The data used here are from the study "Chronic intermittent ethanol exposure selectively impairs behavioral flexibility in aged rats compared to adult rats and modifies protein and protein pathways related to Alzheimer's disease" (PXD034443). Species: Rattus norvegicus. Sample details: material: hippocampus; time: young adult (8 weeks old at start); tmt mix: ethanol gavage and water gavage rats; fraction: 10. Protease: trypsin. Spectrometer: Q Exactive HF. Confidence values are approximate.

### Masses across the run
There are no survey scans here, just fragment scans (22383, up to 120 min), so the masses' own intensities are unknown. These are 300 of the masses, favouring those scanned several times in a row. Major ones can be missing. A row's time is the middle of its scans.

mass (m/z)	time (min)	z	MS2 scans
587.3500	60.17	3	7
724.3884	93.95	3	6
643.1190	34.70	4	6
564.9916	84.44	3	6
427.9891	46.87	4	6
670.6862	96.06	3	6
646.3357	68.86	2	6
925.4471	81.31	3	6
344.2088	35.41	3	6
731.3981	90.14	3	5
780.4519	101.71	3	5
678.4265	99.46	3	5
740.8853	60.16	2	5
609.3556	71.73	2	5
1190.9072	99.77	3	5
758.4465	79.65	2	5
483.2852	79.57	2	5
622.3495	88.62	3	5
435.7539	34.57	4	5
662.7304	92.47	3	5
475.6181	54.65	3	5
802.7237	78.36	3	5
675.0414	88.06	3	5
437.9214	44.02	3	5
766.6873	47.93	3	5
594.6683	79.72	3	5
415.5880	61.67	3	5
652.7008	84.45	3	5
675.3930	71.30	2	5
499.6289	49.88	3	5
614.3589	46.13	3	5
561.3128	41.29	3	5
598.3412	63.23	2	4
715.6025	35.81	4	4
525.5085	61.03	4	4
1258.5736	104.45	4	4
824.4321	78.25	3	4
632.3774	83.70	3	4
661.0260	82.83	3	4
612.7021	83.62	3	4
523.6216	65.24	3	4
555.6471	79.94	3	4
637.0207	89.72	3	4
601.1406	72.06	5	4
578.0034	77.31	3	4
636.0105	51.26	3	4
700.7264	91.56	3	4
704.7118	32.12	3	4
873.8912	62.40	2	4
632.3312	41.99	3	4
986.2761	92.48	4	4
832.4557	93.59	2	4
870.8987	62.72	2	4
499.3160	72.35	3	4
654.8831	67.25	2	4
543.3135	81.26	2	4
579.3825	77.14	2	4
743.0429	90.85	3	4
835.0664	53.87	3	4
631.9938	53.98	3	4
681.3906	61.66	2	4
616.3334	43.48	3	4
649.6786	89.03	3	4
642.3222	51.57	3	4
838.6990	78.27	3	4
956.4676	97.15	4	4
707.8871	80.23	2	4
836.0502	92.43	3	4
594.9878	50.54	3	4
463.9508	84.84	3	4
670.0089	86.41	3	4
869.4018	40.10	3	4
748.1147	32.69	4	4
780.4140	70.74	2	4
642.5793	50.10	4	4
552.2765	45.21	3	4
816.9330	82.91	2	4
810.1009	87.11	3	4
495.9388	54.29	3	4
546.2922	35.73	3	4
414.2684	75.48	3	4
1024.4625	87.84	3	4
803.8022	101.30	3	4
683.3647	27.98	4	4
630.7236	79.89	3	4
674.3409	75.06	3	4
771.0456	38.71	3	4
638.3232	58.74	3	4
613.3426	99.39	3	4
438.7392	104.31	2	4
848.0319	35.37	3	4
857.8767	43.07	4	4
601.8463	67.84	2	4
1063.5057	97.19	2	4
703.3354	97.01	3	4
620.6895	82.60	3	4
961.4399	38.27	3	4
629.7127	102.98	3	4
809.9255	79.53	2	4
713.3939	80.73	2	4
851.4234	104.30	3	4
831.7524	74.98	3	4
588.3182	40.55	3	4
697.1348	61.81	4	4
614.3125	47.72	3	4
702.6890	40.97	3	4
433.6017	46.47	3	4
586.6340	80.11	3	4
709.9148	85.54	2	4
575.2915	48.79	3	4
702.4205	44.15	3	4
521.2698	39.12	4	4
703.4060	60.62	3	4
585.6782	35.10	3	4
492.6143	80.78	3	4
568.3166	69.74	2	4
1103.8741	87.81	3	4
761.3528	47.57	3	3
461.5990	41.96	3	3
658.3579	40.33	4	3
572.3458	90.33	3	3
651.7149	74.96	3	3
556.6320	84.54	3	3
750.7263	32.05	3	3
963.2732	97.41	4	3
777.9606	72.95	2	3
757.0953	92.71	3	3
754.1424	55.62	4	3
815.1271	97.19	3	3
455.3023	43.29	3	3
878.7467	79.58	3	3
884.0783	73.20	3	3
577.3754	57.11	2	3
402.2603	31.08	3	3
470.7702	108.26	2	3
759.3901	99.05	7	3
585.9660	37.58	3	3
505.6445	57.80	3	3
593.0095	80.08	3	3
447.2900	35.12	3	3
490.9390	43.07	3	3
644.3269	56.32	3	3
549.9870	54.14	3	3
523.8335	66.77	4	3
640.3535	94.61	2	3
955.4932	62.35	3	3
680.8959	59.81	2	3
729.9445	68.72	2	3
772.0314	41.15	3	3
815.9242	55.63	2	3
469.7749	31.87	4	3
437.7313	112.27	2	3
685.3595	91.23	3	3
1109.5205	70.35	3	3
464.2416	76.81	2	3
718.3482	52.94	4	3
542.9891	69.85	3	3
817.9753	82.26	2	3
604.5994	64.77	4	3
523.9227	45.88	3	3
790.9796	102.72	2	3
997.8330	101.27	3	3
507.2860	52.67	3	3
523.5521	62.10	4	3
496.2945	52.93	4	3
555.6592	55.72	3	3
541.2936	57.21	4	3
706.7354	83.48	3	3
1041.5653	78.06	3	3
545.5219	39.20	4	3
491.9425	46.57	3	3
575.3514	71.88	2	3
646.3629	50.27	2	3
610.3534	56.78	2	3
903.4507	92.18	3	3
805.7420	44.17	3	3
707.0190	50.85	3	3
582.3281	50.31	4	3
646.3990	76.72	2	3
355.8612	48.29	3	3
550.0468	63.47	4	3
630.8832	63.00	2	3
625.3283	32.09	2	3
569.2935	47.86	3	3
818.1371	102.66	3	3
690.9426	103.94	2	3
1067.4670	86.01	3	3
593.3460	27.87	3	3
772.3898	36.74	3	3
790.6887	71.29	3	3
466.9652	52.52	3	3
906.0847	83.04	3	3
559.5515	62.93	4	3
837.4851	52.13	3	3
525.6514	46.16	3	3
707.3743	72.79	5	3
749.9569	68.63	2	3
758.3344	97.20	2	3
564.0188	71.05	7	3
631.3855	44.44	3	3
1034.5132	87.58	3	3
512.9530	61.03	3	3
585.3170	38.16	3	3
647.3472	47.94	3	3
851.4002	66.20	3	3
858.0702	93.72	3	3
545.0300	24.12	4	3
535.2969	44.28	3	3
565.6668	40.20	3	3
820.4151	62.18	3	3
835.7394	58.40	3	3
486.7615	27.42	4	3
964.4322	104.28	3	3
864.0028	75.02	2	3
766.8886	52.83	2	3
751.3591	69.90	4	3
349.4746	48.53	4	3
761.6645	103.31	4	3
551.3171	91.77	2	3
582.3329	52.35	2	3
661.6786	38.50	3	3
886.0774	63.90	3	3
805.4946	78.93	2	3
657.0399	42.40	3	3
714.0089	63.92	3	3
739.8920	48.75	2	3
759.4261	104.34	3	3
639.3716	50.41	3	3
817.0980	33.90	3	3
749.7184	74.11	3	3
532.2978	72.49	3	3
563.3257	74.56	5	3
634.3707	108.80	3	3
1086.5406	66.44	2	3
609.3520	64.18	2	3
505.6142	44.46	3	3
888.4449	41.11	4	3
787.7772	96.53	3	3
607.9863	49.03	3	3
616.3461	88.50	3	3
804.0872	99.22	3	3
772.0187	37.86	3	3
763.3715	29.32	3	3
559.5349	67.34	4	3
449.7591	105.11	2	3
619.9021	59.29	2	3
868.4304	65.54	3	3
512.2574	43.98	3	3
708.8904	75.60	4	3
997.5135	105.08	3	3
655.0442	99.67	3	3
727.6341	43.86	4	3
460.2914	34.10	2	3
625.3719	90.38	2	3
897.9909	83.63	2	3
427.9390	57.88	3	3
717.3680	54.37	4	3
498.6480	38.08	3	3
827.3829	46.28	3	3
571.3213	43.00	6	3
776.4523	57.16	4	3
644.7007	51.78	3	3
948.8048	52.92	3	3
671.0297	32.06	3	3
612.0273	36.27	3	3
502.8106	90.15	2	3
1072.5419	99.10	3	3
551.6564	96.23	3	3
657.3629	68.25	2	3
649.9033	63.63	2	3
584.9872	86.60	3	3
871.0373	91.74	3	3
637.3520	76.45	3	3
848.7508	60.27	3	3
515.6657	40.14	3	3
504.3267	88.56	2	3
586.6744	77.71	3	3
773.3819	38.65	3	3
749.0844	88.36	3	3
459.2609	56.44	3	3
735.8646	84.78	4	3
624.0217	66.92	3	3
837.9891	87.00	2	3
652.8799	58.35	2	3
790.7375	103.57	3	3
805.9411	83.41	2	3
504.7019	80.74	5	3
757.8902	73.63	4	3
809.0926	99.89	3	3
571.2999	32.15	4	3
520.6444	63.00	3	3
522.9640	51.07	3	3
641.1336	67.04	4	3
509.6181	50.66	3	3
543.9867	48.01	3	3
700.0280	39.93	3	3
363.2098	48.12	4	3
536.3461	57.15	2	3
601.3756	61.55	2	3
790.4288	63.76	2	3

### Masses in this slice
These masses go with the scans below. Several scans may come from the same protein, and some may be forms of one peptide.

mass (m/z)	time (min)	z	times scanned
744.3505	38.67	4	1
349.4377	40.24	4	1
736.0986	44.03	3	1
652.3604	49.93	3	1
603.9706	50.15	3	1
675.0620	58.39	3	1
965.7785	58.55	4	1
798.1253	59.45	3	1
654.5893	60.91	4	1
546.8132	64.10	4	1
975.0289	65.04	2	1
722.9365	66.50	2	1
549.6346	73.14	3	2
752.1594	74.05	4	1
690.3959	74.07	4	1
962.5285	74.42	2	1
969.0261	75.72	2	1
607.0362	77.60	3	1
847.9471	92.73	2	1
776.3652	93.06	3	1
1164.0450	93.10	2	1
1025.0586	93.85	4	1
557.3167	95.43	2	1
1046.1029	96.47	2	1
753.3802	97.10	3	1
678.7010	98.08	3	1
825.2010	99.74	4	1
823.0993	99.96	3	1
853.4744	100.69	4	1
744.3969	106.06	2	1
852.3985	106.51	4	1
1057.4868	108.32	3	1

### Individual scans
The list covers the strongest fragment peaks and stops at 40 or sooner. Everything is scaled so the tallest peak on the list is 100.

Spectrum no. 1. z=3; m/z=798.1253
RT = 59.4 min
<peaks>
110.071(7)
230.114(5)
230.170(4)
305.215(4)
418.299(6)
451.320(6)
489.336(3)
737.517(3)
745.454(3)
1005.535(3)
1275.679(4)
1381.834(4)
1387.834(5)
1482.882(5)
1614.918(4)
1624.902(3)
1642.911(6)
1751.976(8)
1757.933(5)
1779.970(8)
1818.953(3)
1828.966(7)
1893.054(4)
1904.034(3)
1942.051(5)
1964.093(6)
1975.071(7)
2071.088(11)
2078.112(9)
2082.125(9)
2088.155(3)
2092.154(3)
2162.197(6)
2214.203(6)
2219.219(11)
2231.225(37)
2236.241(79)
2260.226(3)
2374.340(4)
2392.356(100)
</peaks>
Assigned peaks: 2392.356 = precursor; 1975.071 = y15; 1828.966 = b14; 451.320 = y1; 418.299 = b1; 1387.834 = y10; 1942.051 = b15; 1757.933 = b13; 1275.679 = b8; 305.215 = whole tag; 1005.535 = b6; 489.336 = b2; 1904.034 = y14; 745.454 = b4
Best candidate: (+304.21)-LAQQMENRPSVQAALK(+304.21) (prob. 90%)
From: Chromatin target of PRMT1 protein (Chtop, Q498T2)

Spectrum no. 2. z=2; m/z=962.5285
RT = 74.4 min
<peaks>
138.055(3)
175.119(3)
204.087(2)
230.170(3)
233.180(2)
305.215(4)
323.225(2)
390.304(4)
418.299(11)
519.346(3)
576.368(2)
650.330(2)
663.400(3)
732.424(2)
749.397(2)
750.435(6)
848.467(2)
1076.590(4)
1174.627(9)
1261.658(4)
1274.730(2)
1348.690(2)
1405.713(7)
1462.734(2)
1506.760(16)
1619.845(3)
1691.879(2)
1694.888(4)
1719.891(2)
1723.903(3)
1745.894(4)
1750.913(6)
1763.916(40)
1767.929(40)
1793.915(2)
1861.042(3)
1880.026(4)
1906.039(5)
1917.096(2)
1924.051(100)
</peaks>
Assigned peaks: 1924.051 = precursor; 1506.760 = y14; 418.299 = b1; 1174.627 = y10; 1405.713 = y13; 750.435 = b5; 390.304 = a1; 305.215 = whole tag; 1261.658 = y11; 1076.590 = b8; 175.119 = y1; 519.346 = b2; 663.400 = b4; 1348.690 = y12; 1274.730 = b10; 650.330 = y5; 732.424 = b5-H2O; 848.467 = y7; 749.397 = y6; 576.368 = b3
Best candidate: (+304.21)-LTGSSPTQVVTC(+57.02)LTR (prob. 99%)
From: Nischarin (Nisch, Q4G017)

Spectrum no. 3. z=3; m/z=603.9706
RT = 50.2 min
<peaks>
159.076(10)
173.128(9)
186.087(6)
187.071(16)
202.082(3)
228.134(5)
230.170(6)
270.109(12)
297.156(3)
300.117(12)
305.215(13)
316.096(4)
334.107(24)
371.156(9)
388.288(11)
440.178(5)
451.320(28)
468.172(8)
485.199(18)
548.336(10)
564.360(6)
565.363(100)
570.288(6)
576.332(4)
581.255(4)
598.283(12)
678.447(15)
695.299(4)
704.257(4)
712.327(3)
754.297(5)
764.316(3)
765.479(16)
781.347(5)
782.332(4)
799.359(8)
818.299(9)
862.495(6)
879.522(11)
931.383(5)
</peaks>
Assigned peaks: 565.363 = y2; 451.320 = y1; 334.107 = b3; 485.199 = int PSDAN; 765.479 = y4; 187.071 = b2; 678.447 = y3; 305.215 = whole tag; 270.109 = b3-CH4SO; 598.283 = int PSDANL; 300.117 = int PSD; 879.522 = y5; 548.336 = y2-NH3; 159.076 = a2; 371.156 = int PSDA; 818.299 = b8; 862.495 = y5-NH3; 186.087 = int AN; 931.383 = b9; 228.134 = int NL; 754.297 = b8-CH4SO; 704.257 = b7; 316.096 = b3-H2O; 202.082 = int NS
Best candidate: DAM(+15.99)PSDANLNSINK(+304.21) (prob. 99%)
From: Protein phosphatase 3 catalytic subunit alpha (Ppp3ca, P63329)

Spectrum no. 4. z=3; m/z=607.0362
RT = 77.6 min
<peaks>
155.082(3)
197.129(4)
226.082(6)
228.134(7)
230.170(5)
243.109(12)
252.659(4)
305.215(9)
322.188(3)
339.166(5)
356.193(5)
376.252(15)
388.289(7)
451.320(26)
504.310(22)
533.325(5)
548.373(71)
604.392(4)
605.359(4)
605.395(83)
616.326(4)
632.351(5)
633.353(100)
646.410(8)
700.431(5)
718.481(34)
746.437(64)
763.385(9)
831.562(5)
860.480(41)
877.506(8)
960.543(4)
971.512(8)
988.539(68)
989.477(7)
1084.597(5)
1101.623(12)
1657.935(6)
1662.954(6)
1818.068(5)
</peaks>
Assigned peaks: 633.353 = b3; 605.395 = y3; 548.373 = y2; 988.539 = b6; 746.437 = b4; 860.480 = b5; 718.481 = y4; 451.320 = y1; 504.310 = b2; 376.252 = b1; 1101.623 = b7; 243.109 = int NQ; 305.215 = whole tag; 971.512 = b6-NH3; 228.134 = int LN; 1084.597 = b7-NH3; 831.562 = y5; 356.193 = int LNQ; 605.359 = a3; 616.326 = b3-NH3; 960.543 = a6; 155.082 = int GP
Best candidate: (+304.21)-AQELNQLLGPK(+304.21) (prob. 99%)
From: N-acyl-aromatic-L-amino acid amidohydrolase (carboxylate-forming) (Acy3, Q5M876)

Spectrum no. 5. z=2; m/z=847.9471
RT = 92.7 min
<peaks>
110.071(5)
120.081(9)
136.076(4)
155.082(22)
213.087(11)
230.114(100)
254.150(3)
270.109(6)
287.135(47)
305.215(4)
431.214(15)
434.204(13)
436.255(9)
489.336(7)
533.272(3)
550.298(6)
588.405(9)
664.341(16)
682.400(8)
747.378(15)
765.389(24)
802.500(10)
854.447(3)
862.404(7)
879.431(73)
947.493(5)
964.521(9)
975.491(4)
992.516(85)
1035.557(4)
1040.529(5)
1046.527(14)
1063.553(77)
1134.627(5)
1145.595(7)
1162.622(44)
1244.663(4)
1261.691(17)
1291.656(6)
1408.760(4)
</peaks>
Assigned peaks: 230.114 = y2; 992.516 = b6; 1063.553 = b7; 879.431 = b5; 287.135 = y3; 1162.622 = b8; 765.389 = b4; 155.082 = int GP; 1261.691 = b9; 664.341 = b3; 747.378 = b4-H2O; 1046.527 = b7-NH3; 434.204 = y4; 213.087 = y2-NH3; 120.081 = imm. F; 964.521 = a6; 436.255 = b1; 862.404 = b5-NH3; 1145.595 = y11; 550.298 = b2; 270.109 = y3-NH3; 1134.627 = a8; 1035.557 = a7; 305.215 = whole tag; 975.491 = b6-NH3; 1244.663 = b9-NH3; 1408.760 = b10; 533.272 = y5
Best candidate: (+304.21)-MNNTNLAVVFGPN (prob. 99%)
From: Rho GTPase activating protein 1 (Arhgap1, A0A0G2JYR5)

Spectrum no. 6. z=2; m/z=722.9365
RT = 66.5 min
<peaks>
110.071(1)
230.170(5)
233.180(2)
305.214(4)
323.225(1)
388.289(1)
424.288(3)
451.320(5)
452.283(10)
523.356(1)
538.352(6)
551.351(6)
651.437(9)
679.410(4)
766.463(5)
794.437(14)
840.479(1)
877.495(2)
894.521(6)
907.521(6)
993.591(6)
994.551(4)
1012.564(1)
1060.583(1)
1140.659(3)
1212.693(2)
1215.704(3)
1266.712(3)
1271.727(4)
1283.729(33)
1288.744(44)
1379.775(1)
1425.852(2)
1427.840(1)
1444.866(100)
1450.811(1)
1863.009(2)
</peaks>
Assigned peaks: 1444.866 = precursor; 794.437 = b4; 452.283 = b1; 651.437 = y3; 538.352 = y2; 993.591 = y6; 551.351 = b2; 894.521 = y5; 907.521 = b5; 766.463 = y4; 451.320 = y1; 679.410 = b3; 305.214 = whole tag; 994.551 = b6; 424.288 = a1; 877.495 = y5-NH3; 523.356 = a2
Best candidate: (+304.21)-FVQDLSK(+304.21) (prob. 99%)
From: UTP--glucose-1-phosphate uridylyltransferase (Ugp2, A0A9K3Y8H8)

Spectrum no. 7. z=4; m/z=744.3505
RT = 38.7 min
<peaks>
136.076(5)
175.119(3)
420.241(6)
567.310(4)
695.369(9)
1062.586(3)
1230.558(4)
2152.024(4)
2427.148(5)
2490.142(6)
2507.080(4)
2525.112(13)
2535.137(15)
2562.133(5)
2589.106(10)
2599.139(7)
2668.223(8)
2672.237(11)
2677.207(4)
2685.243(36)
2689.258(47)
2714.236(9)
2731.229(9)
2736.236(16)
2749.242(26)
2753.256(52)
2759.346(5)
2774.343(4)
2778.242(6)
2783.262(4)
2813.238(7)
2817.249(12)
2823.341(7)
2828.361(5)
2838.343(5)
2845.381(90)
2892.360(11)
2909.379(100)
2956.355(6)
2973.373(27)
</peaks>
Assigned peaks: 695.369 = b3; 2668.223 = b16-H2O; 420.241 = b1; 136.076 = imm. Y; 2783.262 = b17-NH3; 1230.558 = b7; 567.310 = b2; 175.119 = y1; 1062.586 = y6-CH4SO
Best candidate: (+304.21)-DFQYNEEEM(+15.99)RADK(+304.21)EEM(+15.99)NR (prob. 90%)
From: V-type proton ATPase subunit C 1 (Atp6v1c1, Q5FVI6)

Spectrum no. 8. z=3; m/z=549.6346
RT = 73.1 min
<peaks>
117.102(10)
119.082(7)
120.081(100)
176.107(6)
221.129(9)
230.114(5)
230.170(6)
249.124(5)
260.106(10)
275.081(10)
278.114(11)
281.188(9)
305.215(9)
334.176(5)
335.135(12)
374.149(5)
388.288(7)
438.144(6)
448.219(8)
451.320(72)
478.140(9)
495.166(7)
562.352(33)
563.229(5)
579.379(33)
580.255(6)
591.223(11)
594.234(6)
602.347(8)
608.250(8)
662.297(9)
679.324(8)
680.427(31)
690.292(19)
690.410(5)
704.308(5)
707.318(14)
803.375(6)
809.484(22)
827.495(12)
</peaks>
Assigned peaks: 120.081 = imm. F; 451.320 = y1; 579.379 = y2; 562.352 = y2-NH3; 680.427 = y3; 809.484 = y4-H2O; 690.292 = b6-NH3; 707.318 = b6; 827.495 = y4; 335.135 = int NYG; 278.114 = int NY; 260.106 = b2; 275.081 = int C(+57.02)N; 221.129 = int FT-CO; 305.215 = whole tag; 679.324 = a6; 448.219 = int NYGL; 495.166 = int C(+57.02)NYG; 438.144 = int C(+57.02)NY; 594.234 = b5; 803.375 = b7-NH3; 230.114 = int TQ; 249.124 = int FT; 374.149 = b3; 334.176 = int YGL
Best candidate: VC(+57.02)NYGLIFTQK(+304.21) (prob. 99%)
From: Non-selective voltage-gated ion channel VDAC3 (Vdac3, Q9R1Z0)

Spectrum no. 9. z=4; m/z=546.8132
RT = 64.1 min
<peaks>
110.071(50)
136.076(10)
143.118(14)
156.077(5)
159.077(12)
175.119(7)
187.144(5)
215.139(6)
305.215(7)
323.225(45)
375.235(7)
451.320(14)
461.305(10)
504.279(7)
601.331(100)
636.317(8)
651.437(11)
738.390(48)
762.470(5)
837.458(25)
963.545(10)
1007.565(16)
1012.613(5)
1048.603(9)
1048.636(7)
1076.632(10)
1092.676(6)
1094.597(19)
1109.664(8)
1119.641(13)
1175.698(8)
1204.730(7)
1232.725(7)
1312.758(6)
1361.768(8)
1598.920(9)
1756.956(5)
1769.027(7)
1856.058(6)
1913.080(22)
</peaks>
Assigned peaks: 601.331 = y5; 110.071 = imm. H; 738.390 = y6; 837.458 = y7; 1094.597 = y10; 1007.565 = y9; 504.279 = y4; 175.119 = y1; 375.235 = y3; 305.215 = whole tag
Best candidate: (+304.21)-TGIGSGLSLSGIVHPELSR (prob. 90%)
From: Very long-chain specific acyl-CoA dehydrogenase, mitochondrial (Acadvl, P45953)

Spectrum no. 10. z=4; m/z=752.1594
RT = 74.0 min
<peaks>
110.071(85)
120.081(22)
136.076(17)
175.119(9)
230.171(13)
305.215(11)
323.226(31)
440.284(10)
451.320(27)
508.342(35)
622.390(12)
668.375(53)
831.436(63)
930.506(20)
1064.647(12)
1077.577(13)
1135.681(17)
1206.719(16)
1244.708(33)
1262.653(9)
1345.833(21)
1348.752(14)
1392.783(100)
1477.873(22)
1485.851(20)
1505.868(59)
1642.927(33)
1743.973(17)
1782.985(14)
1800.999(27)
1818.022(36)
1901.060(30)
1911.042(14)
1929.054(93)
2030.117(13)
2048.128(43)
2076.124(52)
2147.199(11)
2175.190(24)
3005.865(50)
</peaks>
Assigned peaks: 1392.783 = b10; 1929.054 = b15; 110.071 = imm. H; 831.436 = y4; 1505.868 = b11; 668.375 = y3; 2076.124 = b16; 2048.128 = a16; 508.342 = y2; 1642.927 = b12; 1901.060 = a15; 1800.999 = b14; 451.320 = y1; 2175.190 = b17; 120.081 = imm. F; 1477.873 = a11; 930.506 = y5; 136.076 = imm. Y; 1135.681 = b7; 1743.973 = b13; 1206.719 = b8; 1911.042 = b15-H2O; 1782.985 = b14-H2O; 1077.577 = y6; 1064.647 = b6; 2147.199 = a17; 305.215 = whole tag; 1262.653 = y8
Best candidate: (+304.21)-RTELFIAAEGIHTGQFVYC(+57.02)GK(+304.21) (prob. 99%)
From: Large ribosomal subunit protein uL2 (Rpl8, P62919)

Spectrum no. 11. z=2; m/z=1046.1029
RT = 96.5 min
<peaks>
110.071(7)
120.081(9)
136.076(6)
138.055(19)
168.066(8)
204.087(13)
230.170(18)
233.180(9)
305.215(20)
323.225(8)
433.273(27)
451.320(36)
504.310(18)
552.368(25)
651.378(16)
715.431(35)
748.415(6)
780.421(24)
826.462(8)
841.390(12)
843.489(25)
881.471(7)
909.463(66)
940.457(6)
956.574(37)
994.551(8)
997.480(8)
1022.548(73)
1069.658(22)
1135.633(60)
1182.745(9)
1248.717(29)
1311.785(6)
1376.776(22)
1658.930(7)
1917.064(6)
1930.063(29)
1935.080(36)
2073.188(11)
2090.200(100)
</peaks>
Assigned peaks: 1022.548 = b6; 909.463 = b5; 1135.633 = b7; 956.574 = y5; 451.320 = y1; 715.431 = y3; 1248.717 = b8; 433.273 = b1; 843.489 = y4; 552.368 = y2; 780.421 = b4; 1376.776 = b9; 1069.658 = y6; 305.215 = whole tag; 504.310 = b2; 651.378 = b3; 120.081 = imm. F; 1182.745 = y7; 826.462 = y4-NH3; 994.551 = a6; 1658.930 = y11; 881.471 = a5; 1311.785 = y8; 136.076 = imm. Y
Best candidate: (+304.21)-QAFEEIILQYTK(+304.21) (prob. 99%)
From: Autophagy-related protein 16-1 (Atg16l1, A0A0G2K9U6)

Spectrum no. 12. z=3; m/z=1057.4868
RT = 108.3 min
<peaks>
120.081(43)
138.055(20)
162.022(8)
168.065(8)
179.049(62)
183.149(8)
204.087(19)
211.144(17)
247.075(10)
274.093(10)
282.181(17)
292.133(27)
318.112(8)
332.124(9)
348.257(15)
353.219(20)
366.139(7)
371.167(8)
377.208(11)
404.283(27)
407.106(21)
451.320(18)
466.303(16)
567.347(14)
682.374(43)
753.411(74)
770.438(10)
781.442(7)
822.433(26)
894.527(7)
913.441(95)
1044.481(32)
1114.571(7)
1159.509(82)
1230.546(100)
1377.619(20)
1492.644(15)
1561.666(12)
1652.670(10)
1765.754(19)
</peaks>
Assigned peaks: 1230.546 = b8; 913.441 = b5; 1159.509 = b7; 753.411 = b4; 179.049 = y1; 682.374 = b3; 120.081 = imm. F; 1044.481 = b6; 292.133 = y2; 404.283 = b1; 407.106 = int C(+57.02)MD; 1377.619 = b9; 353.219 = int PLAA; 1765.754 = b12; 211.144 = int LP; 282.181 = int PLA; 466.303 = int PLAAL; 1492.644 = b10; 567.347 = b2; 1652.670 = b11; 247.075 = int MD; 371.167 = int NQQ; 318.112 = int MDA; 183.149 = int LP-CO
Best candidate: (+304.21)-VYDAC(+57.02)MDAFDC(+57.02)LPLAALMNQQFLC(+57.02) (prob. 99%)
From: Protein phosphatase 3 catalytic subunit alpha (Ppp3ca, P63329)

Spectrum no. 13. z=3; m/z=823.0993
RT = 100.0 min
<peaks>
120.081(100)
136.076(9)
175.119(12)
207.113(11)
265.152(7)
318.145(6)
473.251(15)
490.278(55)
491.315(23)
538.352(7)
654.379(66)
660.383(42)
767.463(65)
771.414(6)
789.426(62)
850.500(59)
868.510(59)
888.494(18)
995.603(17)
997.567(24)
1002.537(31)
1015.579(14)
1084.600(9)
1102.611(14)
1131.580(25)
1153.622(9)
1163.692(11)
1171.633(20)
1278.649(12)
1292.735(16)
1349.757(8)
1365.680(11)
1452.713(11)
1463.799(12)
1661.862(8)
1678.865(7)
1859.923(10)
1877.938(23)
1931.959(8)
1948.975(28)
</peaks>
Assigned peaks: 120.081 = imm. F; 654.379 = b3; 767.463 = b4; 789.426 = y7; 850.500 = b5-H2O; 868.510 = b5; 490.278 = y4; 660.383 = y6; 1002.537 = y9; 1131.580 = y10; 997.567 = b6-H2O; 491.315 = b2; 1171.633 = b8-H2O; 888.494 = y8; 473.251 = y4-NH3; 1102.611 = b7; 1015.579 = b6; 1278.649 = y11; 175.119 = y1; 1452.713 = y13; 1365.680 = y12; 1084.600 = b7-H2O; 136.076 = imm. Y; 1678.865 = b12; 771.414 = y7-H2O
Best candidate: (+304.21)-SVYITFSSFENVEGLPAFR (prob. 99%)
From: Lysosome membrane protein 2 (Scarb2, P27615)

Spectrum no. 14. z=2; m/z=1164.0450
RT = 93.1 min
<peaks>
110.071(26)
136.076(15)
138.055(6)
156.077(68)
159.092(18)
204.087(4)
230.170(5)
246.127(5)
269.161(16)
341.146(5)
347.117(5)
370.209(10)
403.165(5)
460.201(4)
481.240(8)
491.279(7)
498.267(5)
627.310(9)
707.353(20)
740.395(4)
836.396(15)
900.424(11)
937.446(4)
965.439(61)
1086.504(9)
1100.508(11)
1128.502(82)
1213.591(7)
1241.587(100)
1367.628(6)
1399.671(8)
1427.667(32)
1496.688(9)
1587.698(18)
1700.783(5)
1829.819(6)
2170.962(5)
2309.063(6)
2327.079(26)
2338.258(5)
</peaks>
Assigned peaks: 1241.587 = b8; 1128.502 = b7; 156.077 = y1; 965.439 = b6; 1427.667 = b9; 110.071 = imm. H; 2327.079 = precursor; 707.353 = b4; 1587.698 = b10; 159.092 = imm. W; 269.161 = y2; 836.396 = b5; 136.076 = imm. Y; 900.424 = y7; 1100.508 = a7; 370.209 = y3; 627.310 = y5; 1086.504 = y8; 1399.671 = a9; 481.240 = y4-NH3; 491.279 = b2; 1213.591 = a8; 1829.819 = b12; 347.117 = int WC(+57.02); 403.165 = int C(+57.02)IE; 498.267 = y4; 1700.783 = b11; 460.201 = int LWC(+57.02); 937.446 = a6; 740.395 = y6
Best candidate: (+304.21)-GETDEEYLWC(+57.02)IEQTLH (prob. 99%)
From: Adenosylhomocysteinase (Ahcy, P10760)

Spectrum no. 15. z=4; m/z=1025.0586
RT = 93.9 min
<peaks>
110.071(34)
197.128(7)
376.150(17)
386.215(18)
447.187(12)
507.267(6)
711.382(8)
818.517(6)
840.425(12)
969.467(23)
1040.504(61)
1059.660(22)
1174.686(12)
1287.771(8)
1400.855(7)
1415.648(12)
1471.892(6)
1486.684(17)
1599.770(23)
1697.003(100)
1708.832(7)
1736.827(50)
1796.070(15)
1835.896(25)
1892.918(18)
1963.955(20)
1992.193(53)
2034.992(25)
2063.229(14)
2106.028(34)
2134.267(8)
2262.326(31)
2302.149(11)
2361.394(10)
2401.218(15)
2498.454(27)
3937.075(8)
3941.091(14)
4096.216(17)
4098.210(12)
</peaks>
Assigned peaks: 1697.003 = y13; 1040.504 = b7; 1992.193 = y16; 1736.827 = b13; 2106.028 = b18; 110.071 = imm. H; 2262.326 = y20; 2498.454 = y22; 2034.992 = b17; 1835.896 = b14; 1599.770 = b12; 969.467 = b6; 1059.660 = y7; 1963.955 = b16; 386.215 = y4; 1892.918 = b15; 1486.684 = b11; 376.150 = int PYD; 2401.218 = b21; 1796.070 = y14; 2063.229 = y17; 840.425 = b5; 1415.648 = b10; 447.187 = int APYD; 1174.686 = y8; 2302.149 = b20; 2361.394 = y21; 1287.771 = y9; 2134.267 = y18; 711.382 = b4; 1400.855 = y10; 197.128 = int PV; 1708.832 = a13; 818.517 = y5; 1471.892 = y11
Best candidate: (+304.21)-MGFAEEAPYDAIHVGAAAPVVPQALIDQLK(+304.21)PGGR (prob. 99%)
From: Protein-L-isoaspartate(D-aspartate) O-methyltransferase (Pcmt1, P22062)

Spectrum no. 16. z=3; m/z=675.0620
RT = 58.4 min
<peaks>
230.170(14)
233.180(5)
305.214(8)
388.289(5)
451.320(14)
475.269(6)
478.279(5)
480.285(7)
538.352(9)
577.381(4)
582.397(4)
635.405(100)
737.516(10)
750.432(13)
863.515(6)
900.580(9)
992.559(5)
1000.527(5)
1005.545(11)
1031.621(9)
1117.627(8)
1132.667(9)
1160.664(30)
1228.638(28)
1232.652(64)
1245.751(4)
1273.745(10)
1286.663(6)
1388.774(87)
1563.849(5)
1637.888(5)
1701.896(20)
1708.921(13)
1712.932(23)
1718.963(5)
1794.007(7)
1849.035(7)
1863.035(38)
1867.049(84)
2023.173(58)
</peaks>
Assigned peaks: 635.405 = y3; 1388.774 = b6; 2023.173 = precursor; 1160.664 = b4; 451.320 = y1; 750.432 = y4; 737.516 = b1; 1273.745 = b5; 538.352 = y2; 1031.621 = b3; 1132.667 = a4; 900.580 = b2; 305.214 = whole tag; 1286.663 = y8; 863.515 = y5; 992.559 = y6; 1245.751 = a5
Best candidate: (+304.21)-K(+304.21)YMELDPSK(+304.21) (prob. 99%)
From: RAS protein activator like 1 (Rasal1, D3ZHY9)

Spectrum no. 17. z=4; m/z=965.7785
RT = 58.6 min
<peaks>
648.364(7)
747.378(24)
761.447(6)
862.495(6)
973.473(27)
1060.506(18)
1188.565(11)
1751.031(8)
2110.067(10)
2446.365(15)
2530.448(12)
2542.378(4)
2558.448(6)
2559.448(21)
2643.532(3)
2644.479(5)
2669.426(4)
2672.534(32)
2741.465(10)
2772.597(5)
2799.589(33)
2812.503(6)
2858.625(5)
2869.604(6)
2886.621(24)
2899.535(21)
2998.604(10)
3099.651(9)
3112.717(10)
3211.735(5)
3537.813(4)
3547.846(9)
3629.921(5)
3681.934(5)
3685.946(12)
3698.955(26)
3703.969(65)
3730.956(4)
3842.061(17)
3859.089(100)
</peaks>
Assigned peaks: 2672.534 = b20; 973.473 = y9; 747.378 = y7; 2559.448 = b19; 2899.535 = y25; 1060.506 = y10; 2446.365 = b18; 1188.565 = y11; 2998.604 = y26; 2741.465 = y23; 2110.067 = y20; 3099.651 = y27; 1751.031 = b11; 648.364 = b3; 2812.503 = y24; 2869.604 = b22-H2O; 862.495 = b5; 761.447 = b4; 2542.378 = y21
Best candidate: (+304.21)-SQQLTVSAAQK(+304.21)PRPSSGNLLQSPEPSYGPAR (prob. 99%)
From: Ras/Rap GTPase-activating protein SynGAP (Syngap1, Q9QUH6)

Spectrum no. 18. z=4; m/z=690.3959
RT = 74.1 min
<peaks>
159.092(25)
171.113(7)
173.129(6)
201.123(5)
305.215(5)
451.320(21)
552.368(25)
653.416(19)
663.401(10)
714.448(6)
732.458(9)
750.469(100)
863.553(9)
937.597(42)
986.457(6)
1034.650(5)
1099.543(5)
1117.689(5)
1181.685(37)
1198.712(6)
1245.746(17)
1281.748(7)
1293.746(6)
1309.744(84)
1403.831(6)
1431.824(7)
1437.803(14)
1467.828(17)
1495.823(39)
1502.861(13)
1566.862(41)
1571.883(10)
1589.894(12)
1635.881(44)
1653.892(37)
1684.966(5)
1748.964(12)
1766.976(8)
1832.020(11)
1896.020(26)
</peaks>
Assigned peaks: 750.469 = y4; 1309.744 = b6; 1635.881 = b9-H2O; 937.597 = b3; 1566.862 = b8; 1495.823 = b7; 1653.892 = b9; 1181.685 = b5; 1896.020 = b11; 159.092 = imm. W; 552.368 = y2; 451.320 = y1; 653.416 = y3; 1467.828 = a7; 1245.746 = y9-H2O; 1502.861 = b8-CH4SO; 1589.894 = b9-CH4SO; 1748.964 = b10-H2O; 1832.020 = b11-CH4SO; 863.553 = y5; 732.458 = y4-H2O; 1766.976 = b10; 1281.748 = a6; 1431.824 = y10-H2O; 173.129 = int SL-CO; 1117.689 = b5-CH4SO; 201.123 = int SL; 305.215 = whole tag; 1034.650 = b4
Best candidate: (+304.21)-K(+304.21)AEPM(+15.99)QWASLELPTTK(+304.21) (prob. 99%)
From: Cysteine and histidine-rich domain-containing protein 1 (Chordc1, D4A4T9)

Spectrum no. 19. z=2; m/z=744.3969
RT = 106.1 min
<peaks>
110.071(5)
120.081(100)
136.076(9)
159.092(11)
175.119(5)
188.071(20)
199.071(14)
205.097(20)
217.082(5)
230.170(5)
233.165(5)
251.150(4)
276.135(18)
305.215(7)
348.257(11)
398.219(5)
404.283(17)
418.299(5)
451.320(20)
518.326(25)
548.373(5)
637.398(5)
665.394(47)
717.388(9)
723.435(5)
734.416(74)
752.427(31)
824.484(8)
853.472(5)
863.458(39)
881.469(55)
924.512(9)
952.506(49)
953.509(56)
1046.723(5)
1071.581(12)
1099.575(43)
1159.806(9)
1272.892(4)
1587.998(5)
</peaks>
Assigned peaks: 120.081 = imm. F; 734.416 = b4-H2O; 953.509 = b6 M+1; 881.469 = b5; 952.506 = b6; 665.394 = b3; 1099.575 = b7; 863.458 = b5-H2O; 752.427 = b4; 518.326 = b2; 205.097 = y1; 276.135 = y2; 404.283 = b1; 199.071 = int SE-H2O; 1071.581 = a7; 159.092 = imm. W; 924.512 = a6; 305.215 = whole tag; 853.472 = a5; 637.398 = a3; 217.082 = int SE
Best candidate: (+304.21)-VNFSEAFIAW (prob. 99%)
From: V-type proton ATPase subunit C 1 (Atp6v1c1, Q5FVI6) (or a close relative)

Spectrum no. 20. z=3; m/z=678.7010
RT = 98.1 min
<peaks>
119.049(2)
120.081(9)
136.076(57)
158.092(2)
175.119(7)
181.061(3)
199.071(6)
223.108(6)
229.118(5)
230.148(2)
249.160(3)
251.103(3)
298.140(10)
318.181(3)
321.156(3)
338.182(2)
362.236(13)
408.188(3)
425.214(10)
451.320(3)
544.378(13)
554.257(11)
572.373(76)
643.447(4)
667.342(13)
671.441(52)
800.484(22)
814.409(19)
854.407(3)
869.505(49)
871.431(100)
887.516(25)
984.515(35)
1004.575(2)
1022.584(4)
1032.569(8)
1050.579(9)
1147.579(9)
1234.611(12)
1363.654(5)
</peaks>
Assigned peaks: 871.431 = y7; 572.373 = b3; 136.076 = imm. Y; 671.441 = b4; 869.505 = b6-H2O; 984.515 = y8; 887.516 = b6; 800.484 = b5; 814.409 = y6; 544.378 = a3; 667.342 = y5; 362.236 = b1; 1234.611 = y10; 554.257 = y4; 425.214 = y3; 120.081 = imm. F; 1147.579 = y9; 1050.579 = b7; 1032.569 = b7-H2O; 175.119 = y1; 223.108 = int SY-CO; 229.118 = int VE; 1363.654 = y11; 643.447 = a4; 1022.584 = a7; 318.181 = int IGF; 321.156 = y2-NH3; 251.103 = int SY; 854.407 = y7-NH3; 408.188 = y3-NH3; 338.182 = y2; 158.092 = y1-NH3
Best candidate: (+304.21)-GPIVESYIGFIESYR (prob. 99%)
From: Dipeptidyl peptidase 3 (Dpp3, O55096)

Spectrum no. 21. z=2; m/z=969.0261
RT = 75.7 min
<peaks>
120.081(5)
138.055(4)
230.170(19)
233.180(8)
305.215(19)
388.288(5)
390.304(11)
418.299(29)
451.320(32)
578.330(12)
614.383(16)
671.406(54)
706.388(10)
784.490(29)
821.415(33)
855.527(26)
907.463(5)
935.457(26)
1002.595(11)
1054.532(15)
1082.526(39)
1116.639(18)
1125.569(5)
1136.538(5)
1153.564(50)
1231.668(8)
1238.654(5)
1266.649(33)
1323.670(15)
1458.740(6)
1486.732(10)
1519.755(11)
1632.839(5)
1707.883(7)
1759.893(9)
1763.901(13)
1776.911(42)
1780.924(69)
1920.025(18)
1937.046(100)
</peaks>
Assigned peaks: 1937.046 = precursor; 671.406 = y3; 1153.564 = b7; 1082.526 = b6; 821.415 = b4; 1266.649 = b8; 451.320 = y1; 418.299 = b1; 784.490 = y4; 935.457 = b5; 855.527 = y5; 305.215 = whole tag; 1116.639 = y7; 614.383 = y2; 1323.670 = b9; 1054.532 = a6; 578.330 = b2; 1002.595 = y6; 1519.755 = y10; 390.304 = a1; 706.388 = b3; 1486.732 = b10; 1231.668 = y8; 1458.740 = a10; 1136.538 = b7-NH3; 907.463 = a5; 1125.569 = a7; 1238.654 = a8; 120.081 = imm. F
Best candidate: (+304.21)-LC(+57.02)QN(+0.98)NFALGYK(+304.21) (prob. 99%)
From: Non-selective voltage-gated ion channel VDAC3 (Vdac3, Q9R1Z0)

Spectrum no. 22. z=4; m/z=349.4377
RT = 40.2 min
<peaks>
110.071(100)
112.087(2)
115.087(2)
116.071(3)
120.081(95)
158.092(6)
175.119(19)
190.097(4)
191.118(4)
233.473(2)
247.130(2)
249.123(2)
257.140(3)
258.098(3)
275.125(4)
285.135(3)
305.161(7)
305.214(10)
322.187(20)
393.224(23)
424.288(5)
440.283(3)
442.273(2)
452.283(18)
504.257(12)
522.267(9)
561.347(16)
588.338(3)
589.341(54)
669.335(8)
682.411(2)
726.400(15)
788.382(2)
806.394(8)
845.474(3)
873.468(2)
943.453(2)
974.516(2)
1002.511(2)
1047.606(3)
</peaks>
Assigned peaks: 110.071 = imm. H; 120.081 = imm. F; 589.341 = b2; 393.224 = y3; 322.187 = y2; 175.119 = y1; 452.283 = b1; 561.347 = a2; 726.400 = b3; 504.257 = y4-H2O; 305.214 = whole tag; 522.267 = y4; 806.394 = y6; 669.335 = y5; 305.161 = y2-NH3; 158.092 = y1-NH3; 424.288 = a1; 275.125 = int HH; 845.474 = a4; 257.140 = int HF-CO; 285.135 = int HF; 873.468 = b4; 1002.511 = b5; 247.130 = int HH-CO; 974.516 = a5; 788.382 = y6-H2O; 943.453 = y7; 112.087 = imm. R-NH3
Best candidate: (+304.21)-FHHFEAFR (prob. 99%)
From: Clavesin-2 (Clvs2, A6JUQ6)

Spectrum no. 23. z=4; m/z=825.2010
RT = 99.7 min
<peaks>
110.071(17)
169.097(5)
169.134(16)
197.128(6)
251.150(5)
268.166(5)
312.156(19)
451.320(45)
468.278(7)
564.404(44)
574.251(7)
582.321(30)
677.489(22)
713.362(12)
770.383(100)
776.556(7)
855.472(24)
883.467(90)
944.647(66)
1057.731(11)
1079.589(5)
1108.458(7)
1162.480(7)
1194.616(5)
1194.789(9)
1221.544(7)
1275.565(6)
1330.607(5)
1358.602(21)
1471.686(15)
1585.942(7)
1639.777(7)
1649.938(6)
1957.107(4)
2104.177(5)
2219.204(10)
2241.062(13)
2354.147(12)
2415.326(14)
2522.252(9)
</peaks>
Assigned peaks: 770.383 = b4; 883.467 = b5; 944.647 = y6; 451.320 = y1; 564.404 = y2; 582.321 = b2; 855.472 = a5; 677.489 = y3; 312.156 = int PVD; 110.071 = imm. H; 169.134 = int PV-CO; 2415.326 = y18; 2241.062 = b16; 2354.147 = b17; 713.362 = b3; 1057.731 = y7; 2219.204 = y16; 2522.252 = b19; 1194.789 = y8; 468.278 = b1; 574.251 = int PVDFD; 776.556 = y4; 197.128 = int PV; 268.166 = int GLP; 251.150 = int LH; 1079.589 = b7; 1194.616 = b8; 2104.177 = y15; 169.097 = int PA; 1957.107 = y14
Best candidate: (+304.21)-YNMGLPVDFDQYNELHLPAVILK(+304.21) (prob. 99%)
From: Rho GTPase activating protein 1 (Arhgap1, A0A0G2JYR5)

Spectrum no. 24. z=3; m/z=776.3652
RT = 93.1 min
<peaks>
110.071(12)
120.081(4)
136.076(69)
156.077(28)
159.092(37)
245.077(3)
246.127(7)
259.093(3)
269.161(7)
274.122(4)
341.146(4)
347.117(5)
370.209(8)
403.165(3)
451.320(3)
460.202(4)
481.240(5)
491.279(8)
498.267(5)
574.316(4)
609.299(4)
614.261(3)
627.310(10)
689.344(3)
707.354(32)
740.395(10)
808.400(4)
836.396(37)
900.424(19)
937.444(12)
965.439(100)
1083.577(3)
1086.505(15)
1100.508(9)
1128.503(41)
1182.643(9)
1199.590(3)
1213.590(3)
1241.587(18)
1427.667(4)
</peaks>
Same neutral mass as scan 14, at another charge and at about the same time. Recurring here: that scan's y1, y2, y3, y4, y5, y6, y7 and y8.
Assigned peaks: 965.439 = b6; 136.076 = imm. Y; 1128.503 = b7; 836.396 = b5; 159.092 = imm. W; 707.354 = b4; 156.077 = y1; 900.424 = y7; 1241.587 = b8; 1086.505 = y8; 110.071 = imm. H; 937.444 = a6; 627.310 = y5; 740.395 = y6; 1100.508 = a7; 491.279 = b2; 370.209 = y3; 269.161 = y2; 246.127 = int C(+57.02)I-CO; 347.117 = int WC(+57.02); 481.240 = y4-NH3; 498.267 = y4; 1427.667 = b9; 808.400 = a5; 274.122 = int C(+57.02)I; 574.316 = b3-H2O; 609.299 = y5-H2O; 460.202 = int LWC(+57.02); 245.077 = int DE; 403.165 = int C(+57.02)IE; 1199.590 = y9; 689.344 = b4-H2O; 259.093 = int EE; 1213.590 = a8
Best candidate: (+304.21)-GETDEEYLWC(+57.02)IEQTLH (prob. 99%)
From: Adenosylhomocysteinase (Ahcy, P10760)

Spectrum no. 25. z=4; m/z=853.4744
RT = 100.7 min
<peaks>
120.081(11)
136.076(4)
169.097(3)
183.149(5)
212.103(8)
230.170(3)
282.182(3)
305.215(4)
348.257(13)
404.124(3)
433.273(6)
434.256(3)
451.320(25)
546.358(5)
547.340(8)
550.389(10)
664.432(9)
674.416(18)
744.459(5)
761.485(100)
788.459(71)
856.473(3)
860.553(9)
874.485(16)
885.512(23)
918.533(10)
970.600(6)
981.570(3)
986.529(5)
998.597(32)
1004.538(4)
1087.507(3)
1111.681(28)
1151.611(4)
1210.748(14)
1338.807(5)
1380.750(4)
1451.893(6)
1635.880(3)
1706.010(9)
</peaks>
Assigned peaks: 761.485 = y4; 788.459 = b4; 998.597 = b6; 1111.681 = b7; 451.320 = y1; 885.512 = b5; 674.416 = b3; 1210.748 = b8; 550.389 = y2; 860.553 = y5; 664.432 = y3; 212.103 = int NP; 970.600 = a6; 433.273 = b1; 1451.893 = b10; 546.358 = b2; 1338.807 = b9; 744.459 = y4-NH3; 305.215 = whole tag; 169.097 = int PA; 981.570 = b6-NH3; 282.182 = int PAL; 404.124 = int C(+57.02)DQ
Best candidate: (+304.21)-QLQNPLIVQLC(+57.02)DQWDNPALVPNVK(+304.21) (prob. 99%)
From: Structural maintenance of chromosomes flexible hinge domain containing 1 (Smchd1, A0A8I6GAU4)

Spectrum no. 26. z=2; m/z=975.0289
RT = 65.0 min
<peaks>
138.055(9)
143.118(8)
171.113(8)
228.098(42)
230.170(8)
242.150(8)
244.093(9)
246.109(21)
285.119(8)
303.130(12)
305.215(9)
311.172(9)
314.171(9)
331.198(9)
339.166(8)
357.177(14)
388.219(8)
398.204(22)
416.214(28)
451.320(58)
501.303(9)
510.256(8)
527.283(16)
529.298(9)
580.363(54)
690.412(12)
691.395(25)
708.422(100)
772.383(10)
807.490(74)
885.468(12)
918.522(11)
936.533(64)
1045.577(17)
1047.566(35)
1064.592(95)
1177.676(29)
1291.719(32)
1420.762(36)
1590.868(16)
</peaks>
Assigned peaks: 708.422 = y3; 1064.592 = y6; 807.490 = y4; 936.533 = y5; 451.320 = y1; 580.363 = y2; 228.098 = b3-H2O; 1420.762 = y9; 1047.566 = y6-NH3; 1291.719 = y8; 1177.676 = y7; 416.214 = b5; 691.395 = y3-NH3; 398.204 = b5-H2O; 246.109 = b3; 1590.868 = y11; 357.177 = int IEN; 690.412 = y3-H2O; 885.468 = b9; 918.522 = y5-H2O; 772.383 = b8; 529.298 = b6; 501.303 = a6; 244.093 = int EN; 305.215 = whole tag; 388.219 = a5; 339.166 = int IEN-H2O; 143.118 = int IG-CO; 242.150 = int IQ; 171.113 = int IG
Best candidate: SSAIGIENIQEVQEK(+304.21) (prob. 99%)
From: Rap1 GTPase-activating protein (Rap1gap, A0A8I5ZN32)

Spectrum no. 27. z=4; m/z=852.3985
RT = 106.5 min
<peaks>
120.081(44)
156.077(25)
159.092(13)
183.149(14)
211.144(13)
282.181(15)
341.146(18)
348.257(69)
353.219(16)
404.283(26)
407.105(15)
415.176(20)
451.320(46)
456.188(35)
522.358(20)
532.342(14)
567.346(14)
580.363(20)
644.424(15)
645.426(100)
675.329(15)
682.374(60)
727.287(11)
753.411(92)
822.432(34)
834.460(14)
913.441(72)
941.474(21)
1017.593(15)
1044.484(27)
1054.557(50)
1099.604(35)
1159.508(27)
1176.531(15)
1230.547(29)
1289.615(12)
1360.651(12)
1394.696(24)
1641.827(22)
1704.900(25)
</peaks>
Compared with scan 12, this peptide measures about 236.13 Da heavier. The peaks in common include scan 12's b1, b2, b3, b4, b5, b6, b7 and b8. Shifted by that mass: that scan's y1 to 415.176 (y3 here).
Assigned peaks: 753.411 = b4; 913.441 = b5; 682.374 = b3; 120.081 = imm. F; 1230.547 = b8; 1159.508 = b7; 1044.484 = b6; 404.283 = b1; 156.077 = y1; 1641.827 = y14; 415.176 = y3; 353.219 = int PLAA; 675.329 = y5; 407.105 = int C(+57.02)MD; 1176.531 = y9; 282.181 = int PLA; 183.149 = int LP-CO; 567.346 = b2; 211.144 = int LP; 1360.651 = y11; 1289.615 = y10
Best candidate: (+304.21)-VYDAC(+57.02)MDAFDC(+57.02)LPLAALMNQQFLC(+57.02)VH (prob. 99%)
From: Protein phosphatase 3 catalytic subunit alpha (Ppp3ca, P63329)

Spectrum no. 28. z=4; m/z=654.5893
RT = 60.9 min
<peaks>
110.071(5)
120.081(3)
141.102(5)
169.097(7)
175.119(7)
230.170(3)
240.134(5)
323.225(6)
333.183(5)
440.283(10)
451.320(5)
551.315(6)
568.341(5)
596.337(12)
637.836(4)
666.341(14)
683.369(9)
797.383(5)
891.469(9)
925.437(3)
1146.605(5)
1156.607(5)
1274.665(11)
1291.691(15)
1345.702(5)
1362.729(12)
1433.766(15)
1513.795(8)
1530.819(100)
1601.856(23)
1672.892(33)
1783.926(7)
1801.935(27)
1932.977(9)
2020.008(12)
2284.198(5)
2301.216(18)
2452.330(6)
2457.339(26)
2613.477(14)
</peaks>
Assigned peaks: 1530.819 = y14; 1672.892 = y16; 1801.935 = y17; 1601.856 = y15; 1291.691 = y11; 1433.766 = y13; 666.341 = b3-NH3; 1362.729 = y12; 2020.008 = y19; 596.337 = b2; 1274.665 = y11-NH3; 683.369 = b3; 891.469 = y8; 1932.977 = y18; 1513.795 = y14-NH3; 1783.926 = y17-H2O; 169.097 = int AP; 175.119 = y1; 568.341 = a2; 797.383 = b4-NH3; 141.102 = int AP-CO; 240.134 = int AAP; 1345.702 = y12-NH3; 637.836 = y11-NH3++; 925.437 = b5-H2O; 120.081 = imm. F
Best candidate: (+304.21)-QYSMEAAPAAPFRPSQGFLSR (prob. 99%)
From: Ras/Rap GTPase-activating protein SynGAP (Syngap1, Q9QUH6)

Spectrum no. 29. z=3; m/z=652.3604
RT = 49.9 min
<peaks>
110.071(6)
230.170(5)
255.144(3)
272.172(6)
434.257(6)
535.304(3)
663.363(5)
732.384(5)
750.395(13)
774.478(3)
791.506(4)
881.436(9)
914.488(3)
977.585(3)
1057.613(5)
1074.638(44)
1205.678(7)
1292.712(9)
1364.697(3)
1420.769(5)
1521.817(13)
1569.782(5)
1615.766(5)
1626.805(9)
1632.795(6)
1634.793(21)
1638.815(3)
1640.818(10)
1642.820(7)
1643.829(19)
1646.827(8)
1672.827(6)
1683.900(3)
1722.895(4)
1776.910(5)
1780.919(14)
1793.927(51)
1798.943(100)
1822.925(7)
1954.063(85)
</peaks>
Assigned peaks: 1074.638 = y6; 1521.817 = y10; 750.395 = b4; 881.436 = b5; 1292.712 = y8; 1205.678 = y7; 272.172 = y2; 434.257 = b1; 732.384 = b4-H2O; 1057.613 = y6-NH3; 663.363 = b3; 1420.769 = y9; 791.506 = y4; 255.144 = y2-NH3; 977.585 = y5; 535.304 = b2; 774.478 = y4-NH3; 1683.900 = b9
Best candidate: (+304.21)-ETQSMPWSK(+304.21)PR (prob. 99%)
From: Mitochondrial import inner membrane translocase subunit Tim23 (Timm23, O35093)

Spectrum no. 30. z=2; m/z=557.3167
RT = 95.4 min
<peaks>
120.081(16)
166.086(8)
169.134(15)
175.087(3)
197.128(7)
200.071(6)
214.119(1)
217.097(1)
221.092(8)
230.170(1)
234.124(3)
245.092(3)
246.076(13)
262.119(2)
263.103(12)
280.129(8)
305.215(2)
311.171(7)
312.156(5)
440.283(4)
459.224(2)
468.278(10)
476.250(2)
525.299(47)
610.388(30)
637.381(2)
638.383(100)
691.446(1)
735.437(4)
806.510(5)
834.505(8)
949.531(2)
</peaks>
Assigned peaks: 638.383 = b3; 525.299 = b2; 610.388 = a3; 120.081 = imm. F; 169.134 = int PV-CO; 263.103 = y2-NH3; 468.278 = b1; 280.129 = y2; 834.505 = b5; 166.086 = y1; 311.171 = int PVN; 197.128 = int PV; 806.510 = a5; 735.437 = b4; 440.283 = a1; 305.215 = whole tag; 459.224 = y4-NH3; 476.250 = y4; 262.119 = y2-H2O; 214.119 = int VN
Best candidate: (+304.21)-YGLPVNF (prob. 99%)
From: V-type proton ATPase subunit C 1 (Atp6v1c1, Q5FVI6) (or a close relative)

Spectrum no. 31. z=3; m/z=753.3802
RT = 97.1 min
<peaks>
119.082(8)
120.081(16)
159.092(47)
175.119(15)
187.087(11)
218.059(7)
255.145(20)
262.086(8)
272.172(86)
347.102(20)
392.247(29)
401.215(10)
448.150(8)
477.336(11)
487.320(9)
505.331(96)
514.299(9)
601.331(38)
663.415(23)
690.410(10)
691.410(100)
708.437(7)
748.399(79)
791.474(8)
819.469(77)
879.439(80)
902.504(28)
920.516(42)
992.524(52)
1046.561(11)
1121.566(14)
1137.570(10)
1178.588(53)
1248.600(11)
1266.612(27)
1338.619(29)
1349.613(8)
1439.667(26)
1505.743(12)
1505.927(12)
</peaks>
Assigned peaks: 691.410 = b3; 505.331 = b2; 272.172 = y2; 879.439 = y7; 748.399 = y6; 819.469 = b4; 1178.588 = y10; 992.524 = y8; 159.092 = imm. W; 920.516 = b5; 601.331 = y5; 1338.619 = y11; 392.247 = b1; 902.504 = b5-H2O; 1266.612 = b8; 1439.667 = y12; 663.415 = a3; 347.102 = int C(+57.02)GE; 255.145 = y2-NH3; 120.081 = imm. F; 175.119 = y1; 1121.566 = y9; 477.336 = a2; 1248.600 = b8-H2O; 401.215 = y3; 1137.570 = b7; 514.299 = y4; 487.320 = b2-H2O; 791.474 = a4; 262.086 = int TC(+57.02); 448.150 = int TC(+57.02)GE; 218.059 = int C(+57.02)G
Best candidate: (+304.21)-SLWQTC(+57.02)GELMFSLEPR (prob. 99%)
From: Dipeptidyl peptidase 3 (Dpp3, O55096)

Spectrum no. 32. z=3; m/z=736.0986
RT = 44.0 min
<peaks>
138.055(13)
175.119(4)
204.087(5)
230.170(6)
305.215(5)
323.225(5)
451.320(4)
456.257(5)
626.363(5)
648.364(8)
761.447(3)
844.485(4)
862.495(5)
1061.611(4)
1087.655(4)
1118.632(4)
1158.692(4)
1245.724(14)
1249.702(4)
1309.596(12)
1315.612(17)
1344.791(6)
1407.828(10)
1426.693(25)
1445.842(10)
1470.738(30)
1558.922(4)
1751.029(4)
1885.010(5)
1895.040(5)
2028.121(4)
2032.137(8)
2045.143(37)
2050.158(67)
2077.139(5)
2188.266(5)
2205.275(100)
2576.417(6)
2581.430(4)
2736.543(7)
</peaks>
Relative to scan 17, the neutral mass is about 1653.81 Da lighter. The peaks in common include scan 17's b3, b4, b5 and b11. Moved by the same mass: scan 17's y20 to 456.257 (y4 here), y23 to 1087.655 (y7 here), y24 to 1158.692 (y8 here), y25 to 1245.724 (y9 here), y26 to 1344.791 (y10 here).
Assigned peaks: 1245.724 = y9; 1445.842 = y11; 648.364 = b3; 1344.791 = y10; 862.495 = b5; 456.257 = y4; 305.215 = whole tag; 1558.922 = y12; 844.485 = b5-H2O; 1087.655 = y7; 1158.692 = y8; 1751.029 = b11; 761.447 = b4
Best candidate: (+304.21)-SQQLTVSAAQK(+304.21)PRPS (prob. 99%)
From: Ras/Rap GTPase-activating protein SynGAP (Syngap1, Q9QUH6)

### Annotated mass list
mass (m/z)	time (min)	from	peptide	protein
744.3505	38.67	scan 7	(+304.21)-DFQYNEEEM(+15.99)RADK(+304.21)EEM(+15.99)NR	Atp6v1c1
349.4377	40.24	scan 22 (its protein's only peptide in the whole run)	(+304.21)-FHHFEAFR	Clvs2 (rests on one peptide)
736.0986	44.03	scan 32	(+304.21)-SQQLTVSAAQK(+304.21)PRPS	Syngap1
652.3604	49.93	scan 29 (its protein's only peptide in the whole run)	(+304.21)-ETQSMPWSK(+304.21)PR	Timm23 (rests on one peptide)
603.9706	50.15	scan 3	DAM(+15.99)PSDANLNSINK(+304.21)	Ppp3ca
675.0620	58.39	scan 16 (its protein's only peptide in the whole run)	(+304.21)-K(+304.21)YMELDPSK(+304.21)	Rasal1 (rests on one peptide)
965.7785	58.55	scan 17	(+304.21)-SQQLTVSAAQK(+304.21)PRPSSGNLLQSPEPSYGPAR	Syngap1
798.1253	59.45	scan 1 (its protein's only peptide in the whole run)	(+304.21)-LAQQMENRPSVQAALK(+304.21)	Chtop (rests on one peptide)
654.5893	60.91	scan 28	(+304.21)-QYSMEAAPAAPFRPSQGFLSR	Syngap1
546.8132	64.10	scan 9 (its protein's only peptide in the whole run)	(+304.21)-TGIGSGLSLSGIVHPELSR	Acadvl (rests on one peptide)
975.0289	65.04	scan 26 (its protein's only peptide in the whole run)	SSAIGIENIQEVQEK(+304.21)	Rap1gap (rests on one peptide)
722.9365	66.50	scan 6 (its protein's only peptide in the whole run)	(+304.21)-FVQDLSK(+304.21)	Ugp2 (rests on one peptide)
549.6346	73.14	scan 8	VC(+57.02)NYGLIFTQK(+304.21)	Vdac3
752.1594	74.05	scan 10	(+304.21)-RTELFIAAEGIHTGQFVYC(+57.02)GK(+304.21)	Rpl8
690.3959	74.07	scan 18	(+304.21)-K(+304.21)AEPM(+15.99)QWASLELPTTK(+304.21)	Chordc1
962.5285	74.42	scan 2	(+304.21)-LTGSSPTQVVTC(+57.02)LTR	Nisch
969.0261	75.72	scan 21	(+304.21)-LC(+57.02)QN(+0.98)NFALGYK(+304.21)	Vdac3
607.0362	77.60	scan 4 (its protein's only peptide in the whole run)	(+304.21)-AQELNQLLGPK(+304.21)	Acy3 (rests on one peptide)
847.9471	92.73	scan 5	(+304.21)-MNNTNLAVVFGPN	Arhgap1
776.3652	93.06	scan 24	(+304.21)-GETDEEYLWC(+57.02)IEQTLH	Ahcy
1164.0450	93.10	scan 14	(+304.21)-GETDEEYLWC(+57.02)IEQTLH	Ahcy
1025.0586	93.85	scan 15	(+304.21)-MGFAEEAPYDAIHVGAAAPVVPQALIDQLK(+304.21)PGGR	Pcmt1
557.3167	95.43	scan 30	(+304.21)-YGLPVNF	Atp6v1c1 (or a close relative)
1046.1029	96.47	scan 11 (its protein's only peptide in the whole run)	(+304.21)-QAFEEIILQYTK(+304.21)	Atg16l1 (rests on one peptide)
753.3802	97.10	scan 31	(+304.21)-SLWQTC(+57.02)GELMFSLEPR	Dpp3
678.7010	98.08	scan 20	(+304.21)-GPIVESYIGFIESYR	Dpp3
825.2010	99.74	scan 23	(+304.21)-YNMGLPVDFDQYNELHLPAVILK(+304.21)	Arhgap1
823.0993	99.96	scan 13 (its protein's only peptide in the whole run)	(+304.21)-SVYITFSSFENVEGLPAFR	Scarb2 (rests on one peptide)
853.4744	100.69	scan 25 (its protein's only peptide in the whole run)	(+304.21)-QLQNPLIVQLC(+57.02)DQWDNPALVPNVK(+304.21)	Smchd1 (rests on one peptide)
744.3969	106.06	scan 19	(+304.21)-VNFSEAFIAW	Atp6v1c1 (or a close relative)
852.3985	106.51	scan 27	(+304.21)-VYDAC(+57.02)MDAFDC(+57.02)LPLAALMNQQFLC(+57.02)VH	Ppp3ca
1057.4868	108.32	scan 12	(+304.21)-VYDAC(+57.02)MDAFDC(+57.02)LPLAALMNQQFLC(+57.02)	Ppp3ca

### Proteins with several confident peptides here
- Scans 3, 12 and 27: 3 peptides of Protein phosphatase 3 catalytic subunit alpha (Ppp3ca, P63329). These scans cover residues 174-199 and 488-501 of its 521 residues.
- Scans 5 and 23: 2 peptides of Rho GTPase activating protein 1 (Arhgap1, A0A0G2JYR5). These scans cover residues 393-415 and 483-495 of its 535 residues.
- Scans 7, 19 and 30: 3 peptides of V-type proton ATPase subunit C 1 (Atp6v1c1, Q5FVI6). These scans cover residues 250-267, 285-294 and 310-316 of its 382 residues. 2 of the peptides could also come from a close relative.
- Scans 8 and 21: 2 peptides of Non-selective voltage-gated ion channel VDAC3 (Vdac3, Q9R1Z0). These scans cover residues 64-74 and 164-174 of its 283 residues.
- Scans 17, 28 and 32: 3 peptides of Ras/Rap GTPase-activating protein SynGAP (Syngap1, Q9QUH6). These scans cover residues 115-135 and 1073-1103 of its 1308 residues.
- Scans 20 and 31: 2 peptides of Dipeptidyl peptidase 3 (Dpp3, O55096). These scans cover residues 142-157 and 305-319 of its 738 residues.